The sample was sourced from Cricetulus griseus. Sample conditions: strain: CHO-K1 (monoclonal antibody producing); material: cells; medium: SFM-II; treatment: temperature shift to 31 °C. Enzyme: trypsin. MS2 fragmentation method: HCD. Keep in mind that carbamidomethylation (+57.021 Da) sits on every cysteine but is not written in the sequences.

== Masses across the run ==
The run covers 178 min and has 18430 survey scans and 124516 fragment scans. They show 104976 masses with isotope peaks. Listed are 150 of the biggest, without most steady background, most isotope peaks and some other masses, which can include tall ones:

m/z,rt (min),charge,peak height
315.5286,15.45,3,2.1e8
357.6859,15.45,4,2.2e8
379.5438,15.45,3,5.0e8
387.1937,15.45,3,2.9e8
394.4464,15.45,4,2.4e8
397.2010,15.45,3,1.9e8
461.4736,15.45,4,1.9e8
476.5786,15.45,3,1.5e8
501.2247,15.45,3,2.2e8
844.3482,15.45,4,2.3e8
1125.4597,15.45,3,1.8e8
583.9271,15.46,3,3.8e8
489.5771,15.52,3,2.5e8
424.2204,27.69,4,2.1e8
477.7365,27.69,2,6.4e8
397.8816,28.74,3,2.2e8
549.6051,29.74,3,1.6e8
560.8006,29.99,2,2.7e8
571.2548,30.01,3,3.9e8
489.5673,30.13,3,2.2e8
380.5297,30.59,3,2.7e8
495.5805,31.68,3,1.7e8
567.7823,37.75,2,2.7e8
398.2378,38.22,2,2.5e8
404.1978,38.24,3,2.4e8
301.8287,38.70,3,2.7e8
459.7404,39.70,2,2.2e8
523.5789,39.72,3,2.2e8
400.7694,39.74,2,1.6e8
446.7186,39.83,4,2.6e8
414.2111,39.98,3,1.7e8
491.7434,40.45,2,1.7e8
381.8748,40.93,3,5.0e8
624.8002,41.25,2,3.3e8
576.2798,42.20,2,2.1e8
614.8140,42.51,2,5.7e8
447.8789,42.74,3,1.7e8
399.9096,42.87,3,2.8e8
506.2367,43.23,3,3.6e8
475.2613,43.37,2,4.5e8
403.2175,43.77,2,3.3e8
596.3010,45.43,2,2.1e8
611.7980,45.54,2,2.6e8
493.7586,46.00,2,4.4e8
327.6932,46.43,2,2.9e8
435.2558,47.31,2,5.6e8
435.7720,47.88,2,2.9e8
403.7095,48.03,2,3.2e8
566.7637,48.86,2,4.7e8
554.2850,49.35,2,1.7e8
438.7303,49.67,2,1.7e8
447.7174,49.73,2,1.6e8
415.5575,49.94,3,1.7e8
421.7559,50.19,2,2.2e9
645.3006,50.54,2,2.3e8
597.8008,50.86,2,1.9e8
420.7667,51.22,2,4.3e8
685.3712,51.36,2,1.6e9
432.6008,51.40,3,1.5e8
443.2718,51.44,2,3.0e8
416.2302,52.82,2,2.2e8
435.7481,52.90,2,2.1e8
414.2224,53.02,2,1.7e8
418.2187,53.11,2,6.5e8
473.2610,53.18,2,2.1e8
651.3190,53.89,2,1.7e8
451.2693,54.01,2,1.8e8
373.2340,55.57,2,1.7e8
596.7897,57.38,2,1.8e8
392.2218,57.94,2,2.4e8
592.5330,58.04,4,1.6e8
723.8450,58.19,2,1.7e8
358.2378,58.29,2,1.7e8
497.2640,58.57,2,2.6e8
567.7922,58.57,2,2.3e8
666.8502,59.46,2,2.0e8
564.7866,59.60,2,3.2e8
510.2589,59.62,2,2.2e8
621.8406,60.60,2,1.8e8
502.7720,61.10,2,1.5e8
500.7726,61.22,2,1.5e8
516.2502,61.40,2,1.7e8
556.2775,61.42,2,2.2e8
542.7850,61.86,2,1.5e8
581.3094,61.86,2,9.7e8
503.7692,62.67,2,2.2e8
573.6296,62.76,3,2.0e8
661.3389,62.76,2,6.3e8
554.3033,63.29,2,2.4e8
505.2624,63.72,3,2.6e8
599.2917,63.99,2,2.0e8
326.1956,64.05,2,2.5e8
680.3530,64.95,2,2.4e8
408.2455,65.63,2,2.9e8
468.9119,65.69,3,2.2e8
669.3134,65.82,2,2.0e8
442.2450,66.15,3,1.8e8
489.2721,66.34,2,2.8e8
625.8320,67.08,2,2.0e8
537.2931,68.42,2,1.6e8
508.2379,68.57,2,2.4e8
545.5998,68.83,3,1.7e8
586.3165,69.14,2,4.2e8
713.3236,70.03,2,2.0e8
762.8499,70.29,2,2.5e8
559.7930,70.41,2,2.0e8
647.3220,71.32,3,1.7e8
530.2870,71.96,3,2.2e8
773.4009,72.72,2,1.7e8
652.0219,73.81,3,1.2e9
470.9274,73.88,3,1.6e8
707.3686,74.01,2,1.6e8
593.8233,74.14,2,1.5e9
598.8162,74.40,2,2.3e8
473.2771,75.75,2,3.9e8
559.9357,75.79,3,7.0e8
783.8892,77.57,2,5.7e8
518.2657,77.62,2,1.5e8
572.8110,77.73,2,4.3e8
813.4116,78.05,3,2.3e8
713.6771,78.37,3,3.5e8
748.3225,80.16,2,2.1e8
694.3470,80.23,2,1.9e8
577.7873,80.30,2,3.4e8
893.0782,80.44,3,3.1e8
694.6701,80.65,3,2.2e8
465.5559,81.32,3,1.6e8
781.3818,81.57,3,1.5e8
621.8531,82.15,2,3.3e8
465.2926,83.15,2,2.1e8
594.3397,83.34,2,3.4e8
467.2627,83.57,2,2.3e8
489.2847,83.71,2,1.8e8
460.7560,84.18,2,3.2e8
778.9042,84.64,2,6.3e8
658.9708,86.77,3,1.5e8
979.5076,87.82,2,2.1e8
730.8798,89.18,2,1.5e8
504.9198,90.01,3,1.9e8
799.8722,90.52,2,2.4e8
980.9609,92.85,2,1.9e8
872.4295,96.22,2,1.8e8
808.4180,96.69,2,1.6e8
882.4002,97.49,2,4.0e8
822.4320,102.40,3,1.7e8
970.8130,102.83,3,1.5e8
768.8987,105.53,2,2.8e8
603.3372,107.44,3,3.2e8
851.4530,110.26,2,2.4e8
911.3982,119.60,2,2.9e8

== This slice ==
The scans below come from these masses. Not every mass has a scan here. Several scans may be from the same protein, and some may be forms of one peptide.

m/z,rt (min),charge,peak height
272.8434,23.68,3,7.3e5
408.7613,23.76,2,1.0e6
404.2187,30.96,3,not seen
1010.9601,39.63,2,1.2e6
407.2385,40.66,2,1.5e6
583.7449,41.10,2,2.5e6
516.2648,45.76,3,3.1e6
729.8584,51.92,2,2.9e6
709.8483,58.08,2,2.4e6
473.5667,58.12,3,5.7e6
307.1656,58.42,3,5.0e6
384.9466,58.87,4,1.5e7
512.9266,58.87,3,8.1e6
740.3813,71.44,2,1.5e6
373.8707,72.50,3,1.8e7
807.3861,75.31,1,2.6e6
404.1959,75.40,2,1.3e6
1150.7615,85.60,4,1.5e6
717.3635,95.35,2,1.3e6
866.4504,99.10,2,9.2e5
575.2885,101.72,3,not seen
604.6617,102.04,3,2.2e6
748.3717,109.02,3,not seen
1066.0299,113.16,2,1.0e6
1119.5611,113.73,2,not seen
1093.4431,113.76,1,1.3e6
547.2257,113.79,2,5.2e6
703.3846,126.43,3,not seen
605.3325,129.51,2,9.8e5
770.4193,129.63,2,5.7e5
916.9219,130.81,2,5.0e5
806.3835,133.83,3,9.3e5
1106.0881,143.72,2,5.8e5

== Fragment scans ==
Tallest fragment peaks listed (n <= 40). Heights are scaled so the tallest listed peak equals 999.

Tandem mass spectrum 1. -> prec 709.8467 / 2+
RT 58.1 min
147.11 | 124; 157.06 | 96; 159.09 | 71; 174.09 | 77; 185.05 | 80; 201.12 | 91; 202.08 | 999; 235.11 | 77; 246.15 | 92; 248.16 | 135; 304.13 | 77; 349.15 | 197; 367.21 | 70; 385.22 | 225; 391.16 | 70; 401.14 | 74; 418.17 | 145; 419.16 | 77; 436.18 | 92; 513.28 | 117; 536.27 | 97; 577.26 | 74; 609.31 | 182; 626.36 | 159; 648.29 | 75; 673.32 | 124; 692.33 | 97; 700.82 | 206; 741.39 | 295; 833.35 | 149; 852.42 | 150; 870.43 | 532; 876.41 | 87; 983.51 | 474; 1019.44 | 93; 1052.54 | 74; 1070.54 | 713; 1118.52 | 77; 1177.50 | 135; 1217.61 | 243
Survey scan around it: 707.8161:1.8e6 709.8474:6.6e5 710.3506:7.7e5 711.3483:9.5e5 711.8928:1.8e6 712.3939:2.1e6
Interpreted peaks: 147.11 y1, 174.09 a2, 185.05 b2-NH3, 201.12 SL internal, 202.08 b2, 235.11 FS internal, 248.16 y2, 349.15 b3, 367.21 y3-H2O, 385.22 y3, 418.17 b4-H2O, 419.16 b4-NH3, 436.18 b4, 513.28 y4, 577.26 b10-H2O++, 609.31 y10++, 626.36 y5, 741.39 y6, 852.42 y7-H2O, 870.43 y7, 983.51 y8, 1052.54 y9-H2O, 1070.54 y9, 1217.61 y10
Interpretation: SNFSLEDIQHTK
Confidence: 99%
Could also be: -
From: 3-keto-steroid reductase/17-beta-hydroxysteroid dehydrogenase 7 (Hsd17b7, A0A8C2LZB1)

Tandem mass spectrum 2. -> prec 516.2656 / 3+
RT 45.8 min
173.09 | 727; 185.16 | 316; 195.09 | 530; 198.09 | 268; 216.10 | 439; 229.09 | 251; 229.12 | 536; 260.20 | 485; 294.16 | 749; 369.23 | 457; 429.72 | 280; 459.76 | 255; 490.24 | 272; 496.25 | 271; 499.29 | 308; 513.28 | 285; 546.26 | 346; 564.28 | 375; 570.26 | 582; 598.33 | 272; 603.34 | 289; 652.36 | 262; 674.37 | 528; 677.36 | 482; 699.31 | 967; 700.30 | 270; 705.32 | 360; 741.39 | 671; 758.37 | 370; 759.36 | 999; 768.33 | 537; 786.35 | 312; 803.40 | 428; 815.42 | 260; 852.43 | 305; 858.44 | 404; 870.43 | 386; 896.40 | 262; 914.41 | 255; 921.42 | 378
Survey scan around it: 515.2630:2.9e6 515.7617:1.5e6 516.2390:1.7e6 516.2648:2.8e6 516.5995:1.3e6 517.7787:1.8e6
Compared with scan 1, this peptide measures about 128.10 Da heavier. Recurring here: scan 1's y4, y6 and y7. Moved by the same mass: scan 1's b4 to 564.28 (b5 here).
Interpreted peaks: 496.25 y4-NH3, 513.28 y4, 546.26 b5-H2O, 564.28 b5, 677.36 b6, 741.39 y6, 870.43 y7, 921.42 b8
Interpretation: KSNFSLEDIQHTK
Confidence: 90%
Could also be: -
From: 3-keto-steroid reductase/17-beta-hydroxysteroid dehydrogenase 7 (Hsd17b7, A0A8C2LZB1)

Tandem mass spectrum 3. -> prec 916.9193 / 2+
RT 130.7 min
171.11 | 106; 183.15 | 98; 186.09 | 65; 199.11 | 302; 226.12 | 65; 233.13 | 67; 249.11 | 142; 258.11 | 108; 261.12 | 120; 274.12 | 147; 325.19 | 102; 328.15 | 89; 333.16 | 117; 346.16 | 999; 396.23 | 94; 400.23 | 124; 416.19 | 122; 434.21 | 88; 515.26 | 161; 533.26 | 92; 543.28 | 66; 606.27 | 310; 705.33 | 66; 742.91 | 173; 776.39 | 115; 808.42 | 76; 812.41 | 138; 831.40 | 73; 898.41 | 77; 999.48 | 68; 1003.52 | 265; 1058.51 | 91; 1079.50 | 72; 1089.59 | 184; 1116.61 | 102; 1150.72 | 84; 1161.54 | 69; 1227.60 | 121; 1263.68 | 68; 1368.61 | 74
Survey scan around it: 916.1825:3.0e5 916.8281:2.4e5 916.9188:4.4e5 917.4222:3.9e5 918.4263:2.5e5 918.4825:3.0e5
Interpreted peaks: 171.11 PT-CO internal, 186.09 b2, 199.11 PT internal, 233.13 YP-CO internal, 249.11 y2, 261.12 YP internal, 328.15 y3-H2O, 333.16 b3, 346.16 y3, 416.19 b4-H2O, 434.21 b4, 515.26 b5-H2O, 533.26 b5, 606.27 y5, 831.40 b8-NH3
Interpretation: NAFTVLAMTDYPYPTE
Confidence: 90%
Could also be: -
From: Dipeptidyl peptidase 2 (Dpp7, G3IN86)

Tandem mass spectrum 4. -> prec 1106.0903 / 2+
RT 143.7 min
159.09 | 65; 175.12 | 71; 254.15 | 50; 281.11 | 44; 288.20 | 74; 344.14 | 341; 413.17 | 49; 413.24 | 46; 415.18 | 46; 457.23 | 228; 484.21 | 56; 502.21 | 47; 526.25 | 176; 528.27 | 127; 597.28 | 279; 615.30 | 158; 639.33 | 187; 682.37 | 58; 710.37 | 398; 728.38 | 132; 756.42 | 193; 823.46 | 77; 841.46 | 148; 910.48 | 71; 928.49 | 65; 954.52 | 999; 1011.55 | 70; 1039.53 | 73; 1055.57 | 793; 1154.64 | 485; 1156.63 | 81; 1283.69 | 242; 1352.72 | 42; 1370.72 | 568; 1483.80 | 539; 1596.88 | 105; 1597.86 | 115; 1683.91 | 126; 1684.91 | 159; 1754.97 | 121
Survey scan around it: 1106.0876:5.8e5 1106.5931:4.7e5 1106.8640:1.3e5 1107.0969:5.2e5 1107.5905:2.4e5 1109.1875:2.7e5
Interpreted peaks: 175.12 y1, 288.20 y2, 344.14 b3, 413.24 DLIA internal, 457.23 b4, 528.27 b5, 597.28 b6-H2O, 615.30 b6, 710.37 b7-H2O, 728.38 b7, 756.42 y6, 823.46 b8-H2O, 841.46 b8, 910.48 b9-H2O, 928.49 b9, 954.52 y8, 1039.53 b10-H2O, 1055.57 y9, 1154.64 y10, 1283.69 y11, 1352.72 y12-H2O, 1370.72 y12, 1483.80 y13, 1596.88 y14, 1683.91 y15, 1684.91 y15 M+1
Interpretation: DDLIASILSEVTPTPLEELR
Confidence: 99%
Could also be: -
From: 1-phosphatidylinositol 4,5-bisphosphate phosphodiesterase (Plcb3, A0A8C2MC97)

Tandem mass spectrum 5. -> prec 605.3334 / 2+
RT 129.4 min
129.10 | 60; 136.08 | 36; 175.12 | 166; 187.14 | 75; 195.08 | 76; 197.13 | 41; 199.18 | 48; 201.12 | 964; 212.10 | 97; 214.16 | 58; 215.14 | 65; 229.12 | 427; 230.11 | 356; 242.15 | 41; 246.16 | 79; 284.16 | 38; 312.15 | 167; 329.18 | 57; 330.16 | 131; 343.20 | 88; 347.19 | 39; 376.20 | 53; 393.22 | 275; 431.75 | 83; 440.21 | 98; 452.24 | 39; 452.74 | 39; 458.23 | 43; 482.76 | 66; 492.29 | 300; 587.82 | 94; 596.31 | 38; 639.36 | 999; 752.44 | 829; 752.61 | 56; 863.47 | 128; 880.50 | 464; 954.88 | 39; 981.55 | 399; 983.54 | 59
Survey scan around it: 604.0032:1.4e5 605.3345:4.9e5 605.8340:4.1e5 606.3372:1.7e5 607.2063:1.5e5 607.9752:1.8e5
Interpreted peaks: 175.12 y1, 187.14 LT-CO internal, 197.13 LT-H2O internal, 201.12 a2, 212.10 TQ-H2O internal, 214.16 QL-CO internal, 215.14 LT internal, 229.12 b2, 230.11 TQ internal, 242.15 QL internal, 246.16 y2, 312.15 b3-H2O, 330.16 b3, 343.20 LTQ internal, 376.20 y3-NH3, 393.22 y3, 440.21 b4-H2O, 458.23 b4, 482.76 y8-NH3++, 492.29 y4, 639.36 y5, 752.44 y6, 863.47 y7-NH3, 880.50 y7, 981.55 y8
Interpretation: DLTQLFVFAR
Confidence: 99%
Could also be: -
From: Dipeptidyl peptidase 2 (Dpp7, G3IN86)

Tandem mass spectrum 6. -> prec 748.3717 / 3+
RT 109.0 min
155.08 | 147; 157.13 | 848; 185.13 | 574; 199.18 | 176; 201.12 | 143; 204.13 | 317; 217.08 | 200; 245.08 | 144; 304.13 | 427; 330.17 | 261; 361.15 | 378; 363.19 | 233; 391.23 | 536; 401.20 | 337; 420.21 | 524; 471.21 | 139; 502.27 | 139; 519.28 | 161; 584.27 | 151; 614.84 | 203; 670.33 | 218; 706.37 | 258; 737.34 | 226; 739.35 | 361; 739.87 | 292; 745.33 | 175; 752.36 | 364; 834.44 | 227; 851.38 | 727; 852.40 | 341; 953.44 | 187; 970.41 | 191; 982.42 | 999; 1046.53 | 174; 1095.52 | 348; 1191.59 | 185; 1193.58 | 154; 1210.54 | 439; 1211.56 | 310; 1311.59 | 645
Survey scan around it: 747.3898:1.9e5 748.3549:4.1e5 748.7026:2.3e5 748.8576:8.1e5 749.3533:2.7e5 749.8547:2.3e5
Interpreted peaks: 363.19 y3, 584.27 b10++, 670.33 b5, 706.37 y6, 834.44 y7, 953.44 b8, 1191.59 y10
Interpretation: YQQHLPDAVDELQMLVSEK
Confidence: 90%
Could also be: -
From: DNA (cytosine-5)-methyltransferase 1 (H671_4g12469, A0A061I9I5)

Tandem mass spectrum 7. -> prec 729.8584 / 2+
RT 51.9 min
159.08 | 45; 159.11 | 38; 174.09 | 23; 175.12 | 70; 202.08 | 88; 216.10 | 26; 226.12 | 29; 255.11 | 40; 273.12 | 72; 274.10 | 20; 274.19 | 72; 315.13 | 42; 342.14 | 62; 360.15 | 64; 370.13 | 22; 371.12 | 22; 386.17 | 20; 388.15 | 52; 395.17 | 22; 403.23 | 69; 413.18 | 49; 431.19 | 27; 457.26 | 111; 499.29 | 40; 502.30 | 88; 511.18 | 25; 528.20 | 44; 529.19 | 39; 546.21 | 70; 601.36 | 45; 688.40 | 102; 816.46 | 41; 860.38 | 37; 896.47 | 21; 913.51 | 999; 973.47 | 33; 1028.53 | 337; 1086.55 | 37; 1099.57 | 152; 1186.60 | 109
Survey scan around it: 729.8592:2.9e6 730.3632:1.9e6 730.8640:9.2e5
Interpreted peaks: 159.08 b2, 174.09 SN-CO internal, 175.12 y1, 202.08 SN internal, 216.10 QS internal, 226.12 PQ internal, 255.11 b3-H2O, 273.12 b3, 274.19 y2, 342.14 b4-H2O, 360.15 b4, 388.15 NSAD internal, 413.18 b5-H2O, 431.19 b5, 457.26 y8++, 502.30 y4, 528.20 b6-H2O, 529.19 b6-NH3, 546.21 b6, 601.36 y5, 688.40 y6, 816.46 y7, 913.51 y8, 1028.53 y9, 1099.57 y10, 1186.60 y11
Interpretation: ASNSADPQSVVEVR
Confidence: 99%
Could also be: -
From: Dipeptidyl peptidase 2 (Dpp7, G3IN86)

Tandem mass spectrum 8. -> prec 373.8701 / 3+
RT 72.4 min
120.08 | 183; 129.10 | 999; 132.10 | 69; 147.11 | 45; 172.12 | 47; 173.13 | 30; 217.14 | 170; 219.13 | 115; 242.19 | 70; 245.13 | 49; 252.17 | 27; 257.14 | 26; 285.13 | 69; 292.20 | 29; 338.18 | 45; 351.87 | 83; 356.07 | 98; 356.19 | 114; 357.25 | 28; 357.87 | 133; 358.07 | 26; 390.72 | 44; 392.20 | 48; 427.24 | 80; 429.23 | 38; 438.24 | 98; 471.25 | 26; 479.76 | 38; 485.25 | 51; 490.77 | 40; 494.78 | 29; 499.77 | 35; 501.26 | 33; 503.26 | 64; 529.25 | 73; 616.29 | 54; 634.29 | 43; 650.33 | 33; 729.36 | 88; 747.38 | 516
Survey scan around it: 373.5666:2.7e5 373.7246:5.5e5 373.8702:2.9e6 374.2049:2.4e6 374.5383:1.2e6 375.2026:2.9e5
Interpreted peaks: 120.08 imm. F, 132.10 y1, 217.14 a2, 219.13 y2, 242.19 IK internal, 245.13 b2, 257.14 FH-CO internal, 285.13 FH internal, 338.18 y3-H2O, 356.19 y3, 392.20 PFF internal, 429.23 y7-H2O++, 438.24 y7++, 485.25 y4-H2O, 494.78 y8++, 503.26 y4, 529.25 PFFH internal, 616.29 PFFHS internal, 650.33 y5, 729.36 y6-H2O, 747.38 y6
Interpretation: MIKPFFHSL
Confidence: 99%
Could also be: -
From: Thioredoxin (Txn, A0A8C2LND3)

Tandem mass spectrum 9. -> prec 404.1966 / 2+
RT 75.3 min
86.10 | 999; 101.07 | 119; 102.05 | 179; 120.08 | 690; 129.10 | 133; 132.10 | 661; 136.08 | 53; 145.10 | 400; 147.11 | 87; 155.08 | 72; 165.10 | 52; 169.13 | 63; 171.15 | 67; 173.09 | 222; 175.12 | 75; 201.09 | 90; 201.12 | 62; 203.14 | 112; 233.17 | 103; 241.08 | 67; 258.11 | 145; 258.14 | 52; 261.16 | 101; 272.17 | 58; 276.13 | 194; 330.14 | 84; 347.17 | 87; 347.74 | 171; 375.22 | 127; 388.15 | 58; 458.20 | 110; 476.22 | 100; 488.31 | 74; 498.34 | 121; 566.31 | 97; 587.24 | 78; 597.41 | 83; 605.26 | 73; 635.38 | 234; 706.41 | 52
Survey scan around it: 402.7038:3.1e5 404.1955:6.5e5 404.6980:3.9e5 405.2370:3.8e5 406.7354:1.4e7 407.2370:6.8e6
Interpreted peaks: 86.10 imm. L/I, 101.07 imm. Q, 102.05 a1, 120.08 imm. F, 132.10 y1, 173.09 a2, 201.09 b2, 203.14 y2, 258.11 QE internal, 330.14 b3-H2O, 347.17 AFQ internal, 458.20 b4-H2O, 476.22 b4, 587.24 b5-H2O, 605.26 b5
Interpretation: EAFQEAL
Confidence: 90%
Could also be: -
From: Thioredoxin (Txn, A0A8C2LND3)

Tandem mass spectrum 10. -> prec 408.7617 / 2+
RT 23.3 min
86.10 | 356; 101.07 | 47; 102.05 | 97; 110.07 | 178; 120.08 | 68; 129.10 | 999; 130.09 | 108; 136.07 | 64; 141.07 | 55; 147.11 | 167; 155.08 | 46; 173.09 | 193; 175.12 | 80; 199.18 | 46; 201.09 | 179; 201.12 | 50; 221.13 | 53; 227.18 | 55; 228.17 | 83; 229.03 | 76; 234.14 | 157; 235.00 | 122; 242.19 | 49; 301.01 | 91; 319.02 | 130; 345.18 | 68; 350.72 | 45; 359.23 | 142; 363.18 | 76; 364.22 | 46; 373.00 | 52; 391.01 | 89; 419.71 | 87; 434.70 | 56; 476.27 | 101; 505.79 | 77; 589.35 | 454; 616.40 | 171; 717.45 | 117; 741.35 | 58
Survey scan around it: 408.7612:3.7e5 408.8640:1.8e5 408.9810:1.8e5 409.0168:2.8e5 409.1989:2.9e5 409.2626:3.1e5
Interpreted peaks: 86.10 imm. L/I, 102.05 imm. E, 129.10 y1-H2O, 130.09 y1-NH3, 147.11 y1, 228.17 b2, 234.14 y2, 345.18 y3-H2O, 350.72 y6-NH3++, 359.23 y6++, 363.18 y3, 476.27 y4, 589.35 y5, 717.45 y6
Interpretation: VKLIESK
Confidence: 99%
Could also be: -
From: Thioredoxin (Txn, A0A8C2LND3)

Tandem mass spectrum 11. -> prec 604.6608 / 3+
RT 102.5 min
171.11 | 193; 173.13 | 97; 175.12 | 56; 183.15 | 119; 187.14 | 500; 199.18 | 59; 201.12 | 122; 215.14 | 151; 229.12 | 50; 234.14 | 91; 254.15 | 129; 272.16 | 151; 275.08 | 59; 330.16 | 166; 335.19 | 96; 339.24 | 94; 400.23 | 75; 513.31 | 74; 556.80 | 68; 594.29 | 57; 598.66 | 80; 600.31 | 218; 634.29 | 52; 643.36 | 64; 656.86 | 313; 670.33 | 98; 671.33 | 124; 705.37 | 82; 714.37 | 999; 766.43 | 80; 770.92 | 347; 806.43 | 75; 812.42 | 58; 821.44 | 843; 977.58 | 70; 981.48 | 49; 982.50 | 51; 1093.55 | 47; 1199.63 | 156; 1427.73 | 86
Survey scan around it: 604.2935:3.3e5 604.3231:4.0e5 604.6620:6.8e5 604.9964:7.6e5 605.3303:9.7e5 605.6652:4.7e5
Interpreted peaks: -
Interpretation: unassigned

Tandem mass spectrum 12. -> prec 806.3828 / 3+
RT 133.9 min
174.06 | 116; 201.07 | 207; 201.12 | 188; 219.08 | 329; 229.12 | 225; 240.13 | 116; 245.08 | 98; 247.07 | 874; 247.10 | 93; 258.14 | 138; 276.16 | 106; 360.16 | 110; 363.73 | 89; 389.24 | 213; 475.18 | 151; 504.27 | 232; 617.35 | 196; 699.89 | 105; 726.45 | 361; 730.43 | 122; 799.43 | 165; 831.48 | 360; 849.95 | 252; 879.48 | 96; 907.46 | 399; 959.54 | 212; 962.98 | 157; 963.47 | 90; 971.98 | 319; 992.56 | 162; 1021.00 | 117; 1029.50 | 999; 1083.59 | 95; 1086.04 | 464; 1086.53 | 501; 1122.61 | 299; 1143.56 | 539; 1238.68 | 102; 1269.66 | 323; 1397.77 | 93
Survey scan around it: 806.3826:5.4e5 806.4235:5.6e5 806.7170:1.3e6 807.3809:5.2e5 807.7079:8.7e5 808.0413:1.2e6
Interpreted peaks: 201.12 DI-CO internal, 219.08 a2, 229.12 DI internal, 245.08 DE internal, 247.07 b2, 258.14 y2-H2O, 276.16 y2, 360.16 b3, 389.24 y3, 475.18 b4, 504.27 y4, 617.35 y5, 730.43 y6, 799.43 y13++, 831.48 y7, 849.95 y14++, 907.46 y15++, 959.54 y8, 962.98 y16-H2O++, 963.47 y16-NH3++, 971.98 y16++, 1021.00 y17-NH3++, 1029.50 y17++, 1086.04 y18++, 1122.61 y9, 1143.56 y19++, 1269.66 y10, 1397.77 y11
Interpretation: MDIDEDTAEKFYQTLLDLEK
Confidence: 99%
Could also be: -
From: 3-keto-steroid reductase/17-beta-hydroxysteroid dehydrogenase 7 (Hsd17b7, A0A8C2LZB1)

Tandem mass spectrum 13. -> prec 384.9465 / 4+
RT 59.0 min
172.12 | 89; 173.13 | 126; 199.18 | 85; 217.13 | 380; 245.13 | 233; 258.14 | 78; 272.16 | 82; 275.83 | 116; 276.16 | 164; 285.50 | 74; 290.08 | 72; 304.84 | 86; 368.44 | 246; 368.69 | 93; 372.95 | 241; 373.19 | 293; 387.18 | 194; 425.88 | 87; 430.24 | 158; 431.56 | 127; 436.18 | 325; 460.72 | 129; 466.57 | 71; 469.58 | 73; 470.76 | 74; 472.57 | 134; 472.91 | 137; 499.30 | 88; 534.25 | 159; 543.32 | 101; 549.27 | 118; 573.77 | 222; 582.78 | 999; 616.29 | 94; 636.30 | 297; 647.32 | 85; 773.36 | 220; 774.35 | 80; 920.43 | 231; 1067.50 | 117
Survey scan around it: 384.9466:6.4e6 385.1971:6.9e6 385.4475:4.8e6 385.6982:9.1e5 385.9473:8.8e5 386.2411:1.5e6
Compared with scan 8, the neutral mass is about 417.17 Da heavier. Shared peaks include scan 8's b2. Moved by the same mass: that scan's y1 to 549.27 (y4 here), y2 to 636.30 (y5 here), y3 to 773.36 (y6 here), y4 to 920.43 (y7 here), y5 to 1067.50 (y8 here).
Interpreted peaks: 217.13 a2, 245.13 b2, 258.14 y2-H2O, 276.16 y2, 290.08 CE internal, 387.18 y6++, 431.56 y10+++, 436.18 y3, 460.72 y7++, 534.25 y8++, 549.27 y4, 573.77 y9-H2O++, 582.78 y9++, 616.29 PFFHS internal, 636.30 y5, 773.36 y6, 920.43 y7, 1067.50 y8
Interpretation: MIKPFFHSLCEK
Confidence: 99%
Could also be: -
From: Thioredoxin (Txn, A0A8C2LND3)

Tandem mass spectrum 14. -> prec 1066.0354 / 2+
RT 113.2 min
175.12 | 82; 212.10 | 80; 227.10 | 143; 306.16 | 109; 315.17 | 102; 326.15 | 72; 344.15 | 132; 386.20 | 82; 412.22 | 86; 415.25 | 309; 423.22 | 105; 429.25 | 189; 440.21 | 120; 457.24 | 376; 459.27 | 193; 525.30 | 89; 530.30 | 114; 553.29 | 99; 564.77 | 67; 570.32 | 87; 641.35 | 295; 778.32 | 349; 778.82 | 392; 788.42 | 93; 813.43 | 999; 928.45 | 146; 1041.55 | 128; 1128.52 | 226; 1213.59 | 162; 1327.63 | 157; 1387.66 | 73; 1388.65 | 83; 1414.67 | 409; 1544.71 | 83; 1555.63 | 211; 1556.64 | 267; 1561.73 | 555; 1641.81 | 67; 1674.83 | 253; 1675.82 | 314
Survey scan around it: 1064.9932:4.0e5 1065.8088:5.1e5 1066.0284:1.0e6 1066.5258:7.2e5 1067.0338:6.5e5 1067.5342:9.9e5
Interpreted peaks: 175.12 y1, 212.10 b3-H2O, 315.17 SNI internal, 326.15 b4-H2O, 344.15 b4, 386.20 ASNI internal, 429.25 a5, 440.21 b5-NH3, 457.24 b5, 459.27 y5, 530.30 y6, 553.29 b6-NH3, 570.32 b6, 813.43 y8, 928.45 y9, 1041.55 y10, 1213.59 y12, 1327.63 y13, 1414.67 y14, 1544.71 y15-NH3, 1561.73 y15, 1674.83 y16
Interpretation: AASNIIFSNGDLDPWAGGGIR
Confidence: 90%
Could also be: -
From: Dipeptidyl peptidase 2 (Dpp7, G3IN86)

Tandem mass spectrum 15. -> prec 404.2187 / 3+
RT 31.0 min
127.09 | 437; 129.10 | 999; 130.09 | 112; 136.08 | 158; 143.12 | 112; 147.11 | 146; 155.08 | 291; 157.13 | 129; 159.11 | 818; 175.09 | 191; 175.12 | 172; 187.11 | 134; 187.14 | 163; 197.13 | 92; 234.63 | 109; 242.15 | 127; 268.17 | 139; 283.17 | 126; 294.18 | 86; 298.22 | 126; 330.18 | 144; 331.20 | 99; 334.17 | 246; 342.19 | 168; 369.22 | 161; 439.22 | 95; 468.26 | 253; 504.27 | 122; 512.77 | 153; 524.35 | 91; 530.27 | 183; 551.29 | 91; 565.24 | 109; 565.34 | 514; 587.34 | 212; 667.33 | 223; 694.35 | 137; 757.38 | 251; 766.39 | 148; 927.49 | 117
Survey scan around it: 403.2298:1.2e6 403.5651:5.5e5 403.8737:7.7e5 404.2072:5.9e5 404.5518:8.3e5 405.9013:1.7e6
Interpreted peaks: 129.10 y1-H2O, 130.09 y1-NH3, 147.11 y1, 159.11 a2, 187.11 b2, 234.63 y4++, 268.17 PGI internal, 342.19 y10+++, 468.26 y4, 512.77 y10++, 551.29 y5-H2O, 757.38 y7, 927.49 y9
Interpretation: SVPGITSTPHSK
Confidence: 90%
Could also be: -
From: A-kinase anchor protein 2 isoform X6 (Palm2akap2, A0A9J7FIZ3)

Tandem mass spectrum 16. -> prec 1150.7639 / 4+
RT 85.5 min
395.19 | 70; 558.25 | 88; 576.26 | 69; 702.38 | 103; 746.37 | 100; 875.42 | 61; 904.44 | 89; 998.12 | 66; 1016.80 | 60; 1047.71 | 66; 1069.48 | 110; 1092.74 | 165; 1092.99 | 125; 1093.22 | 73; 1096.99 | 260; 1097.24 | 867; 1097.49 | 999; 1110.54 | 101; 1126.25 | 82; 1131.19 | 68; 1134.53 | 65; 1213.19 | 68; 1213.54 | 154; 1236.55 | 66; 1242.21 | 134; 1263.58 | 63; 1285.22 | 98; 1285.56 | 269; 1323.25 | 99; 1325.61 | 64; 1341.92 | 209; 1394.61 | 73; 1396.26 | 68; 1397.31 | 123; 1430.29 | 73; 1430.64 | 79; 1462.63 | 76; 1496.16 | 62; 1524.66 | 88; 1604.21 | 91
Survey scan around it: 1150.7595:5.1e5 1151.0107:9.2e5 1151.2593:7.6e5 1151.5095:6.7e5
Interpreted peaks: -
Interpretation: unidentified

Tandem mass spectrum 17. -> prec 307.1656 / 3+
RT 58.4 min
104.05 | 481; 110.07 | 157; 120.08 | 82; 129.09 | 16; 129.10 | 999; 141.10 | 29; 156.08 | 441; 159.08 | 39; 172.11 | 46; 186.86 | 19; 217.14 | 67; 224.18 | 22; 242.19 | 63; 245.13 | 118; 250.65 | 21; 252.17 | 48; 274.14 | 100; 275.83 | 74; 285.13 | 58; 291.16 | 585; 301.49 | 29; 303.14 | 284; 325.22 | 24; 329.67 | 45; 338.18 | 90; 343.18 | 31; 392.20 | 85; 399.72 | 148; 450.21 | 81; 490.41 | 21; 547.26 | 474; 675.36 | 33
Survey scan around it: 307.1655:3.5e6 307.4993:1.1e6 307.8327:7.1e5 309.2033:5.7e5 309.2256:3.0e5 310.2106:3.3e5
Compared with scan 8, the neutral mass is about 200.11 Da lighter. Shared peaks include that scan's b2. Moved by the same mass, divided by the ion's charge: scan 8's y3 to 156.08 (y1 here), y4 to 303.14 (y2 here), y5 to 450.21 (y3 here), y6 to 547.26 (y4 here), y7++ to 338.18 (y5++ here).
Interpreted peaks: 104.05 imm. M, 110.07 imm. H, 120.08 imm. F, 156.08 y1, 217.14 a2, 242.19 IK internal, 245.13 b2, 274.14 y4++, 285.13 y2-H2O, 301.49 p-NH3+++, 303.14 y2, 329.67 y5-NH3++, 338.18 y5++, 392.20 PFF internal, 450.21 y3, 547.26 y4, 675.36 y5
Interpretation: MIKPFFH
Confidence: 99%
Could also be: -
From: Thioredoxin (Txn, A0A8C2LND3)

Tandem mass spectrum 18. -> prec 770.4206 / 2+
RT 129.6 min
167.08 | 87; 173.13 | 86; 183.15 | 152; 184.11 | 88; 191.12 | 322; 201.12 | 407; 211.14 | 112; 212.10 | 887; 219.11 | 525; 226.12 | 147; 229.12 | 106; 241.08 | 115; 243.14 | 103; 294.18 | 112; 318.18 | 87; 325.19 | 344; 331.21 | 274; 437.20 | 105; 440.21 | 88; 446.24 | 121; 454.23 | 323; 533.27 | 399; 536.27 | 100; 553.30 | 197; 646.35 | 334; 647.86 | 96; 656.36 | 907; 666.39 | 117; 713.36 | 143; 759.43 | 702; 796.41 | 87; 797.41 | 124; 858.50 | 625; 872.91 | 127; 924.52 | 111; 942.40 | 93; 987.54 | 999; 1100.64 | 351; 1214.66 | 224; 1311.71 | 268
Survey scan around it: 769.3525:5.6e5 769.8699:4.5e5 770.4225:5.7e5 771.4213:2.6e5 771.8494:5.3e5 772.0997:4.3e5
Interpreted peaks: 183.15 LP-CO internal, 184.11 PN-CO internal, 201.12 a2, 211.14 LP internal, 212.10 PN internal, 229.12 b2, 243.14 IE internal, 325.19 LPN internal, 331.21 y3, 440.21 b4, 446.24 y4, 454.23 PNIE internal, 533.27 y5, 536.27 b5-NH3, 553.30 b5, 646.35 y6, 647.86 y12-NH3++, 656.36 y12++, 759.43 y7, 858.50 y8, 987.54 y9, 1100.64 y10, 1214.66 y11, 1311.71 y12
Interpretation: DLPNIEVLLSDGVR
Confidence: 99%
Could also be: -
From: DNA (cytosine-5)-methyltransferase 1 (H671_4g12469, A0A061I9I5)

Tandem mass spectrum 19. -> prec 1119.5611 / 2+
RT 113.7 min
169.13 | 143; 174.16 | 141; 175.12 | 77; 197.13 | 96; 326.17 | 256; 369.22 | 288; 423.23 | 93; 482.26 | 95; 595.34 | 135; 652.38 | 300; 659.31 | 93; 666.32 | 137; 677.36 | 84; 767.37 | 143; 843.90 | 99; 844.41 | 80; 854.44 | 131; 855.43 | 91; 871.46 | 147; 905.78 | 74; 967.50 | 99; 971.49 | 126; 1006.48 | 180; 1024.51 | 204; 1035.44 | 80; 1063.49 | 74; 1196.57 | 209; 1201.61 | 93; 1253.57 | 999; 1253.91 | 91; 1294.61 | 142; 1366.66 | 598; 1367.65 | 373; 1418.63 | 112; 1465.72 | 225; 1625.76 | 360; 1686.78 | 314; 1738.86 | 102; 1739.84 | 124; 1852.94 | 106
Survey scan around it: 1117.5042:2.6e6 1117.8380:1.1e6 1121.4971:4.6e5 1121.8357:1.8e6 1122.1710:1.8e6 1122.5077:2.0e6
Interpreted peaks: 175.12 y1, 423.23 y3, 482.26 b5-NH3, 595.34 b6-NH3, 666.32 y6, 767.37 y7, 854.44 b8-NH3, 871.46 b8, 967.50 y9, 1006.48 y10-H2O, 1024.51 y10, 1196.57 y12, 1253.57 y13, 1366.66 y14, 1465.72 y15, 1625.76 y16, 1738.86 y17
Interpretation: LGITNLCVIGGDGSLTGADTFR at M+1
Confidence: 98%
Could also be: -
From: ATP-dependent 6-phosphofructokinase (Pfkm, A0A061IK94)

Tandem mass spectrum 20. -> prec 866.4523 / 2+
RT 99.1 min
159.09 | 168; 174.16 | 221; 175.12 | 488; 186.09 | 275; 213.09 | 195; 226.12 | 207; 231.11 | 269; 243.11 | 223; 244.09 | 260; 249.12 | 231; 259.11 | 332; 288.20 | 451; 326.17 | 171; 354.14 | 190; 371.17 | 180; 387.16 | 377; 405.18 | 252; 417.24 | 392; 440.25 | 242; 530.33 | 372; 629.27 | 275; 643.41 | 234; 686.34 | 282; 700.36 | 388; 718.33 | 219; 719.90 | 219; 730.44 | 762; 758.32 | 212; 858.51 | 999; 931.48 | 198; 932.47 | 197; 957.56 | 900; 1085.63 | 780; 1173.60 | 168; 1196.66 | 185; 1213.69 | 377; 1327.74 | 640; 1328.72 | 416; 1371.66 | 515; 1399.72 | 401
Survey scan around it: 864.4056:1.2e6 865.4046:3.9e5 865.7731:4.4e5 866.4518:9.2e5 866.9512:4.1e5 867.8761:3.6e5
Interpreted peaks: 175.12 y1, 243.11 QN internal, 249.12 a2, 259.11 b2-H2O, 288.20 y2, 387.16 b3-H2O, 405.18 b3, 417.24 y3, 530.33 y4, 629.27 b5-H2O, 643.41 y5, 719.90 y12-NH3++, 730.44 y6, 758.32 b6-NH3, 858.51 y7, 957.56 y8, 1085.63 y9, 1196.66 y10-NH3, 1213.69 y10, 1327.74 y11
Interpretation: EFQNQQVQSLLELR
Confidence: 99%
Could also be: -
From: 1-phosphatidylinositol 4,5-bisphosphate phosphodiesterase (Plcb3, A0A8C2MC97)

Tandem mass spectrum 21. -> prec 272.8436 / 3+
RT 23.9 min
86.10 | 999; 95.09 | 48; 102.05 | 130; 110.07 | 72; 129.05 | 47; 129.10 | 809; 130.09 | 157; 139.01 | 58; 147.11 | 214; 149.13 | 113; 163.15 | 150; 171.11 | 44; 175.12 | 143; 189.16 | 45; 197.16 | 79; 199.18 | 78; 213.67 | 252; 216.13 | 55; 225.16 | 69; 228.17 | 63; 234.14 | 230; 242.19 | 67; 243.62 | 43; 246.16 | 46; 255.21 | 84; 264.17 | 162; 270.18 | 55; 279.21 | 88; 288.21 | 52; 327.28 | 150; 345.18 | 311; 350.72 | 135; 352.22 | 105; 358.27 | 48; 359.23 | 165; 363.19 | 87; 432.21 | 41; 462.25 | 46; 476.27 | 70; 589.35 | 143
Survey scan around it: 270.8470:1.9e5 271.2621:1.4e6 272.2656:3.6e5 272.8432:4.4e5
Same neutral mass as scan 10, in a different charge state. Recurring here: that scan's b2, y1, y2, y3, y4, y5 and y6++.
Interpreted peaks: 86.10 imm. L/I, 102.05 imm. E, 129.10 y1-H2O, 130.09 y1-NH3, 147.11 y1, 216.13 y2-H2O, 228.17 b2, 234.14 y2, 242.19 KL internal, 345.18 y3-H2O, 350.72 y6-NH3++, 359.23 y6++, 363.19 y3, 476.27 y4, 589.35 y5
Interpretation: VKLIESK
Confidence: 99%
Could also be: -
From: Thioredoxin (Txn, A0A8C2LND3)

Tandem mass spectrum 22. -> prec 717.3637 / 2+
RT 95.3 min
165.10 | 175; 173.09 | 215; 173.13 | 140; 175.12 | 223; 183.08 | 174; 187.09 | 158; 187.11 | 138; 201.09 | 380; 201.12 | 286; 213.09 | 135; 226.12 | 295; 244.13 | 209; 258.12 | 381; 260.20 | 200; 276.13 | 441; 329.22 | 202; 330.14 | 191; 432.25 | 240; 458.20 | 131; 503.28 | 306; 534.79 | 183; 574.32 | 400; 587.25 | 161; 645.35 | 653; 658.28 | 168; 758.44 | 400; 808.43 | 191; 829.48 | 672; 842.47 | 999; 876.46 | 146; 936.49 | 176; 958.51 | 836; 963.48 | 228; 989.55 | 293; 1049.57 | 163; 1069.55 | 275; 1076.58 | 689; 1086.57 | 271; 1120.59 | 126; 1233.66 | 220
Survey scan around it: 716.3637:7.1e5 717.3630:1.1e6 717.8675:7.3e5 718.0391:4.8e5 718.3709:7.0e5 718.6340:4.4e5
Compared with scan 9, this peptide measures about 626.33 Da heavier. The peaks in common include scan 9's b2. Moved by the same mass: that scan's y1 to 758.44 (y8 here), y2 to 829.48 (y9 here).
Interpreted peaks: 173.09 a2, 183.08 b2-H2O, 201.09 b2, 244.13 DK internal, 260.20 y2, 276.13 FQ internal, 330.14 b3-H2O, 432.25 y4, 458.20 b4-H2O, 503.28 y5, 534.79 y11-H2O++, 574.32 y6, 587.25 b5-H2O, 645.35 y7, 658.28 b6-H2O, 758.44 y8, 829.48 y9, 958.51 y10, 1069.55 y11-NH3, 1086.57 y11, 1233.66 y12
Interpretation: EAFQEALAAAGDKL
Confidence: 99%
Could also be: -
From: Thioredoxin (Txn, A0A8C2LND3)

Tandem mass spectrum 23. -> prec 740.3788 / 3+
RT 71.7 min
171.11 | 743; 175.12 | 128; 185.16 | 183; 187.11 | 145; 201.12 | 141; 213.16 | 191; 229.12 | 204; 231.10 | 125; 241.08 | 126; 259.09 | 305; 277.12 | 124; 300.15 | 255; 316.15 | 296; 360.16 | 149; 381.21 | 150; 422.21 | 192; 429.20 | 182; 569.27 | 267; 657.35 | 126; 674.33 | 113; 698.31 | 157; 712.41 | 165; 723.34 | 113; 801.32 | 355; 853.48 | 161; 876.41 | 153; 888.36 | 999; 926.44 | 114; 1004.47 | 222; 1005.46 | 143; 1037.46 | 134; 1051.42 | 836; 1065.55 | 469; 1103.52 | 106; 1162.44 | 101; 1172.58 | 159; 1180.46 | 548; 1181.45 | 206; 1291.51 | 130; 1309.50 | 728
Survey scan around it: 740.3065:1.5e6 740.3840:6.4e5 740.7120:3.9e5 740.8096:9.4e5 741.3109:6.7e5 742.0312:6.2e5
Interpreted peaks: 185.16 a2, 213.16 b2, 229.12 y4-NH3++, 674.33 y6, 1004.47 y9, 1172.58 y11
Interpretation: LVSGLGSPAYTPATTQAEPTEK at M+1
Confidence: 45%
Could also be: -
From: A-kinase anchor protein 2 isoform X6 (Palm2akap2, A0A9J7FIZ3), if the peptide is right

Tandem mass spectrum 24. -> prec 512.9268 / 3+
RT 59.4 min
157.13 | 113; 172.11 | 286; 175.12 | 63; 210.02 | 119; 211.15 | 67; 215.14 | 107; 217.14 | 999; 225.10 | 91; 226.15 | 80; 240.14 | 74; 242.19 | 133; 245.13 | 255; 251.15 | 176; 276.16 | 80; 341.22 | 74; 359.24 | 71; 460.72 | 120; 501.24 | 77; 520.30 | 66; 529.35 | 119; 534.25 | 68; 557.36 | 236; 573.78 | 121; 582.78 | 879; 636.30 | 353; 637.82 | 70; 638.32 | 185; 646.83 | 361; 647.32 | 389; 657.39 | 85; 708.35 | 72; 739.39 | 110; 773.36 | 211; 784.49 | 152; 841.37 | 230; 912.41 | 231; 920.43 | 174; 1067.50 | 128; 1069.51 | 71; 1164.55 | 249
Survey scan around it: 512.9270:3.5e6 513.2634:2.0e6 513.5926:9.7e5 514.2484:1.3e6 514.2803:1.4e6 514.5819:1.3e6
Same neutral mass as scan 13, at another charge and at about the same time. The peaks in common include scan 13's y2, y5, y6, y7, y7++, y8 and y9++.
Interpreted peaks: 217.14 a2, 225.10 HS internal, 226.15 KP internal, 242.19 IK internal, 245.13 PF internal, 276.16 y2, 460.72 y7++, 573.78 y9-H2O++, 582.78 y9++, 636.30 y5, 637.82 y10-H2O++, 638.32 y10-NH3++, 646.83 y10++, 647.32 y10++ M+1, 773.36 y6, 920.43 y7, 1067.50 y8, 1164.55 y9
Interpretation: MIKPFFHSLCEK
Confidence: 99%
Could also be: -
From: Thioredoxin (Txn, A0A8C2LND3)

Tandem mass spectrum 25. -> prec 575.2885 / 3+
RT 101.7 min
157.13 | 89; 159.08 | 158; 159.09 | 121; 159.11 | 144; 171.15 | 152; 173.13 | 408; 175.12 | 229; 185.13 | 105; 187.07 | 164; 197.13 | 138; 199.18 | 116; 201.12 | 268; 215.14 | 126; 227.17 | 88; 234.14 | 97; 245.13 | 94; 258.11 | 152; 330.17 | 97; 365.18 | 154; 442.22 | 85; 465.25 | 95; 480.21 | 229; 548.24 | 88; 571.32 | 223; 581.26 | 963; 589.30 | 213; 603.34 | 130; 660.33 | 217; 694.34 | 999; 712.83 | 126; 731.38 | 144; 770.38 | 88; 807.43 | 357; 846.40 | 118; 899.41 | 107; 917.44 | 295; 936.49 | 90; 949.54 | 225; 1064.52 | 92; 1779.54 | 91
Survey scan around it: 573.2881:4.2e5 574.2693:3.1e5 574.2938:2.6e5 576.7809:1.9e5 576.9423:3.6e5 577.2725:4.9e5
Interpreted peaks: 157.13 a2, 159.08 GE-CO internal, 185.13 b2, 187.07 GE internal, 197.13 IT-H2O internal, 199.18 II-CO internal, 215.14 IT internal, 227.17 II internal, 234.14 y2, 258.11 EQ internal, 365.18 y3, 442.22 b4, 480.21 y4, 581.26 y5, 589.30 b5, 660.33 b6, 694.34 y6, 731.38 b7, 770.38 y14++, 807.43 y7, 899.41 b9-H2O, 917.44 b9, 936.49 y8, 1064.52 y10
Interpretation: LAEQFAAGEIITDMSK
Confidence: 99%
Could also be: -
From: Serine/threonine-protein kinase VRK1 (Vrk1, A0A8C2M2U9)

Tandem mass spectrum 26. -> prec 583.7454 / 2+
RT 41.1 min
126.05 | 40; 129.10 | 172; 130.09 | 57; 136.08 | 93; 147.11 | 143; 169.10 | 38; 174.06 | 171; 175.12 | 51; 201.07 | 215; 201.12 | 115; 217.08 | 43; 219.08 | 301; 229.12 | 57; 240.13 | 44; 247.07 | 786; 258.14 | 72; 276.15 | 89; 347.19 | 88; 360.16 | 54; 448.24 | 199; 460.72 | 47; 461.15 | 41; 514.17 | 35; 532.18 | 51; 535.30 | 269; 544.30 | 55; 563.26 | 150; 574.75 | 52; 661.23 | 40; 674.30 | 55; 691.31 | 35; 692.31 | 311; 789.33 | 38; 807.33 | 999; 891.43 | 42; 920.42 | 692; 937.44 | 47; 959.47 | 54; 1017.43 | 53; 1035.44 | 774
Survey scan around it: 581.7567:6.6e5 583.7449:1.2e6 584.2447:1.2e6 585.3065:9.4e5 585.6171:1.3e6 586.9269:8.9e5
Relative to scan 12, the neutral mass is about 1250.65 Da lighter. Shared peaks include that scan's b2, b3 and y2. Shifted by that mass, divided by the ion's charge: that scan's y18++ to 460.72 (y8++ here).
Interpreted peaks: 129.10 y1-H2O, 130.09 y1-NH3, 147.11 y1, 201.12 DI-CO internal, 217.08 DT internal, 219.08 a2, 229.12 DI internal, 247.07 b2, 258.14 y2-H2O, 276.15 y2, 347.19 y3, 360.16 b3, 448.24 y4, 460.72 y8++, 461.15 DEDT internal, 563.26 y5, 674.30 y6-H2O, 692.31 y6, 789.33 y7-H2O, 807.33 y7, 920.42 y8, 1017.43 y9-H2O, 1035.44 y9
Interpretation: MDIDEDTAEK
Confidence: 99%
Could also be: -
From: 3-keto-steroid reductase/17-beta-hydroxysteroid dehydrogenase 7 (Hsd17b7, A0A8C2LZB1)

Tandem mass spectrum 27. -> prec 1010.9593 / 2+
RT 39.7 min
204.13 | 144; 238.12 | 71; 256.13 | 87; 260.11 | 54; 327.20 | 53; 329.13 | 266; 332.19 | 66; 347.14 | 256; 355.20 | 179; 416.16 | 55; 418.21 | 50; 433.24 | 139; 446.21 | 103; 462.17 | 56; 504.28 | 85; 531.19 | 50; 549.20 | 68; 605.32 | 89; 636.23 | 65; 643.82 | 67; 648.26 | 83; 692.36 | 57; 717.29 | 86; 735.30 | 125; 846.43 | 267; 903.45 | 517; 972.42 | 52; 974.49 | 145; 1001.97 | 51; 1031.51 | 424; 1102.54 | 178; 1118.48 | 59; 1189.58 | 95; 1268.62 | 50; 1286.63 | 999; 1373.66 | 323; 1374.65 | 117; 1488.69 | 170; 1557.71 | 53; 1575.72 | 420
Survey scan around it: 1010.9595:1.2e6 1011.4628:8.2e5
Interpreted peaks: 204.13 y2, 238.12 PSA-H2O internal, 256.13 PSA internal, 260.11 CV internal, 329.13 b3-H2O, 332.19 y3, 347.14 b3, 418.21 a4, 433.24 y4, 446.21 b4, 504.28 y5, 605.32 y6, 643.82 y15++, 648.26 b6, 692.36 y7, 717.29 b7-H2O, 735.30 b7, 846.43 y9, 903.45 y10, 974.49 y11, 1001.97 p-H2O++, 1031.51 y12, 1102.54 y13, 1118.48 b12, 1189.58 y14, 1268.62 y15-H2O, 1286.63 y15, 1373.66 y16, 1488.69 y17, 1557.71 y18-H2O, 1575.72 y18
Interpretation: VSCVSDSPSAGAGPGSTATQGK
Confidence: 99%
Could also be: -
From: A-kinase anchor protein 2 isoform X6 (Palm2akap2, A0A9J7FIZ3)

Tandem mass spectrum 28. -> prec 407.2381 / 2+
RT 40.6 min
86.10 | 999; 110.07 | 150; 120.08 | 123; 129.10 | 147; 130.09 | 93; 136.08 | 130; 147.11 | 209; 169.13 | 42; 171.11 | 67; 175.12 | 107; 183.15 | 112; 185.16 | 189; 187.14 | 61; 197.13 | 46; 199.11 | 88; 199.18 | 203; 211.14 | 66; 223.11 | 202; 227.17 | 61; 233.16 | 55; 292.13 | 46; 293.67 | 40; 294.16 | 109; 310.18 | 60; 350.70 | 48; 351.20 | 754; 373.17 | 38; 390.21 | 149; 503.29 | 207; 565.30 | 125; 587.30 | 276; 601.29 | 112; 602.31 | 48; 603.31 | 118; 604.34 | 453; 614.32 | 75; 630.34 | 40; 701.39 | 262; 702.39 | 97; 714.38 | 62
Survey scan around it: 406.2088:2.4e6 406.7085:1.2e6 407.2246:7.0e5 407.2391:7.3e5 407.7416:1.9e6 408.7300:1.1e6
Interpreted peaks: 86.10 imm. L/I, 129.10 y1-H2O, 130.09 y1-NH3, 147.11 y1, 199.18 a2, 227.17 b2, 294.16 y5++, 350.70 y6++, 373.17 y3-H2O, 587.30 y5
Interpretation: ILPVEDK
Confidence: 85%
Could also be: -
From: A-kinase anchor protein 2 isoform X6 (Palm2akap2, A0A9J7FIZ3)

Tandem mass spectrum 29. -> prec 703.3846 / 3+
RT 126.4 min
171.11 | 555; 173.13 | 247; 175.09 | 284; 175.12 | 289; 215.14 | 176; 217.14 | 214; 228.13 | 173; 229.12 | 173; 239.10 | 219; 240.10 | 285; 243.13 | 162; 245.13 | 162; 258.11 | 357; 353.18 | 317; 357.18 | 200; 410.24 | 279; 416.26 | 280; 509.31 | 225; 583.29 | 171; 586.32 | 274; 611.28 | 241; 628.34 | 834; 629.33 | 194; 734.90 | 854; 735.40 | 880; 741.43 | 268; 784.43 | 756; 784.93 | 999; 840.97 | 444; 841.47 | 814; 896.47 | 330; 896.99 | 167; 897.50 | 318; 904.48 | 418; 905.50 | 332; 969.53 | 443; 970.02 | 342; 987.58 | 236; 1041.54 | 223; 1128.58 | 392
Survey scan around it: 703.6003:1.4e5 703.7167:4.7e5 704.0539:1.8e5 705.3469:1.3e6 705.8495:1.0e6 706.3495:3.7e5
Interpreted peaks: 171.11 b2, 175.12 y1, 228.13 GGL internal, 357.18 VEQ internal, 416.26 y3, 628.34 y5, 734.90 y13++, 735.40 y13++ M+1, 741.43 y6, 784.43 y14++, 784.93 y14++ M+1, 840.97 y15++, 841.47 y15++ M+1, 904.48 y7, 969.53 y17++, 1041.54 y8, 1128.58 y9
Interpretation: AVEQLVGGLLSHYLPDLQR
Confidence: 99%
Could also be: -
From: Biogenesis of lysosome-related organelles complex 1 subunit 6 (Bloc1s6, G3HMD4)

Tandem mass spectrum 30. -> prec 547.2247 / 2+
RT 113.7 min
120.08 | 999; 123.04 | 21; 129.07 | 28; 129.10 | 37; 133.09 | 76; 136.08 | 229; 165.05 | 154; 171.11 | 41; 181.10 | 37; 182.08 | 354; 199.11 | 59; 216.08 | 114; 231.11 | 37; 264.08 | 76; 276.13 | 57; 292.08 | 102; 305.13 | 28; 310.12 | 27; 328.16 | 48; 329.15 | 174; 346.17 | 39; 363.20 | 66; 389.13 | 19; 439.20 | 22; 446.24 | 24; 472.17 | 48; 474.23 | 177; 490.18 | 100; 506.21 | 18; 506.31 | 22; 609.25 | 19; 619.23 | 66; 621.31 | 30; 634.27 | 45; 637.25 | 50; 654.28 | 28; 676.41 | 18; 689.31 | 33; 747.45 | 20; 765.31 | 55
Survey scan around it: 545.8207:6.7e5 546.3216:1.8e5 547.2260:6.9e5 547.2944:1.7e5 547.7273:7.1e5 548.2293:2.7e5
Interpreted peaks: 120.08 imm. F, 136.08 imm. Y, 171.11 PT-CO internal, 181.10 PT-H2O internal, 182.08 y1, 199.11 PT internal, 264.08 a2, 276.13 FQ internal, 292.08 b2, 328.16 PTF-H2O internal, 329.15 y2, 346.17 PTF internal, 389.13 b3, 439.20 y3-H2O, 472.17 b4-H2O, 474.23 PTFQ internal, 490.18 b4, 609.25 a5, 619.23 b5-H2O, 621.31 PTFQF internal, 637.25 b5
Interpretation: CMPTFQFY
Confidence: 99%
Could also be: -
From: Thioredoxin (Txn, A0A8C2LND3)

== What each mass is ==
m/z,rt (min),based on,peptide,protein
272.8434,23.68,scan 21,VKLIESK,Txn
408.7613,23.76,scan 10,VKLIESK,Txn
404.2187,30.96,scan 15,SVPGITSTPHSK,Palm2akap2
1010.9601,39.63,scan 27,VSCVSDSPSAGAGPGSTATQGK,Palm2akap2
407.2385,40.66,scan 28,ILPVEDK,Palm2akap2
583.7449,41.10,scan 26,MDIDEDTAEK,Hsd17b7
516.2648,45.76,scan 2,KSNFSLEDIQHTK,Hsd17b7
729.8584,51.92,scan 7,ASNSADPQSVVEVR,Dpp7
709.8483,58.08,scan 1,SNFSLEDIQHTK,Hsd17b7
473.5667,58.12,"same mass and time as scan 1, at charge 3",SNFSLEDIQHTK,Hsd17b7
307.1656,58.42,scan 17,MIKPFFH,Txn
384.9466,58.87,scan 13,MIKPFFHSLCEK,Txn
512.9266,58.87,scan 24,MIKPFFHSLCEK,Txn
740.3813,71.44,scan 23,LVSGLGSPAYTPATTQAEPTEK at M+1 (only a guess),"Palm2akap2, if the peptide is right"
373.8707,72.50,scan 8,MIKPFFHSL,Txn
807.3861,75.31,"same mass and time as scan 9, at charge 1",EAFQEAL,Txn
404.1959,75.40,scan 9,EAFQEAL,Txn
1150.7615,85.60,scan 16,not assigned,-
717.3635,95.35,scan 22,EAFQEALAAAGDKL,Txn
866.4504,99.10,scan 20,EFQNQQVQSLLELR,Plcb3
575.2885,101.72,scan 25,LAEQFAAGEIITDMSK,Vrk1
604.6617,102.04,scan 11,not assigned,-
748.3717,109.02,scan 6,YQQHLPDAVDELQMLVSEK,DNA (cytosine-5)-methyltransferase 1 (A0A061I9I5)
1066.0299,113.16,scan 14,AASNIIFSNGDLDPWAGGGIR,Dpp7
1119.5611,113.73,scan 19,LGITNLCVIGGDGSLTGADTFR at M+1,Pfkm
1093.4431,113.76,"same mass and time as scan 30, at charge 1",CMPTFQFY,Txn
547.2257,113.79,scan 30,CMPTFQFY,Txn
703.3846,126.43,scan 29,AVEQLVGGLLSHYLPDLQR,Bloc1s6
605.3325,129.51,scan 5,DLTQLFVFAR,Dpp7
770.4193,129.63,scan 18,DLPNIEVLLSDGVR,DNA (cytosine-5)-methyltransferase 1 (A0A061I9I5)
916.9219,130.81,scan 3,NAFTVLAMTDYPYPTE,Dpp7
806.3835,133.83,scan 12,MDIDEDTAEKFYQTLLDLEK,Hsd17b7
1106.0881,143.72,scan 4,DDLIASILSEVTPTPLEELR,Plcb3

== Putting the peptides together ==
- Scans 1, 2, 12 and 26: 4 peptides of 3-keto-steroid reductase/17-beta-hydroxysteroid dehydrogenase 7 (Hsd17b7, A0A8C2LZB1). These scans cover residues 176-188 and 302-321 of its 334 residues.
- Scans 3, 5, 7 and 14: 4 peptides of Dipeptidyl peptidase 2 (Dpp7, G3IN86). These scans cover residues 264-289, 416-436 and 459-472 of its 506 residues.
- Scans 4 and 20: 2 peptides of 1-phosphatidylinositol 4,5-bisphosphate phosphodiesterase (Plcb3, A0A8C2MC97). These scans cover residues 939-958 and 1032-1045 of its 1233 residues.
- Scans 6 and 18: 2 peptides of DNA (cytosine-5)-methyltransferase 1 (H671_4g12469, A0A061I9I5). These scans cover residues 774-792 and 1845-1858 of its 2024 residues.
- Scans 8, 9, 10, 13, 17, 21, 22, 24 and 30: 7 peptides of Thioredoxin (Txn, A0A8C2LND3). These scans cover residues 2-22, 37-48 and 73-80 of its 105 residues.
- Scans 15, 27 and 28: 3 peptides of A-kinase anchor protein 2 isoform X6 (Palm2akap2, A0A9J7FIZ3). These scans cover residues 440-451, 833-854 and 1082-1088 of its 1299 residues. Scan 23 may belong here too.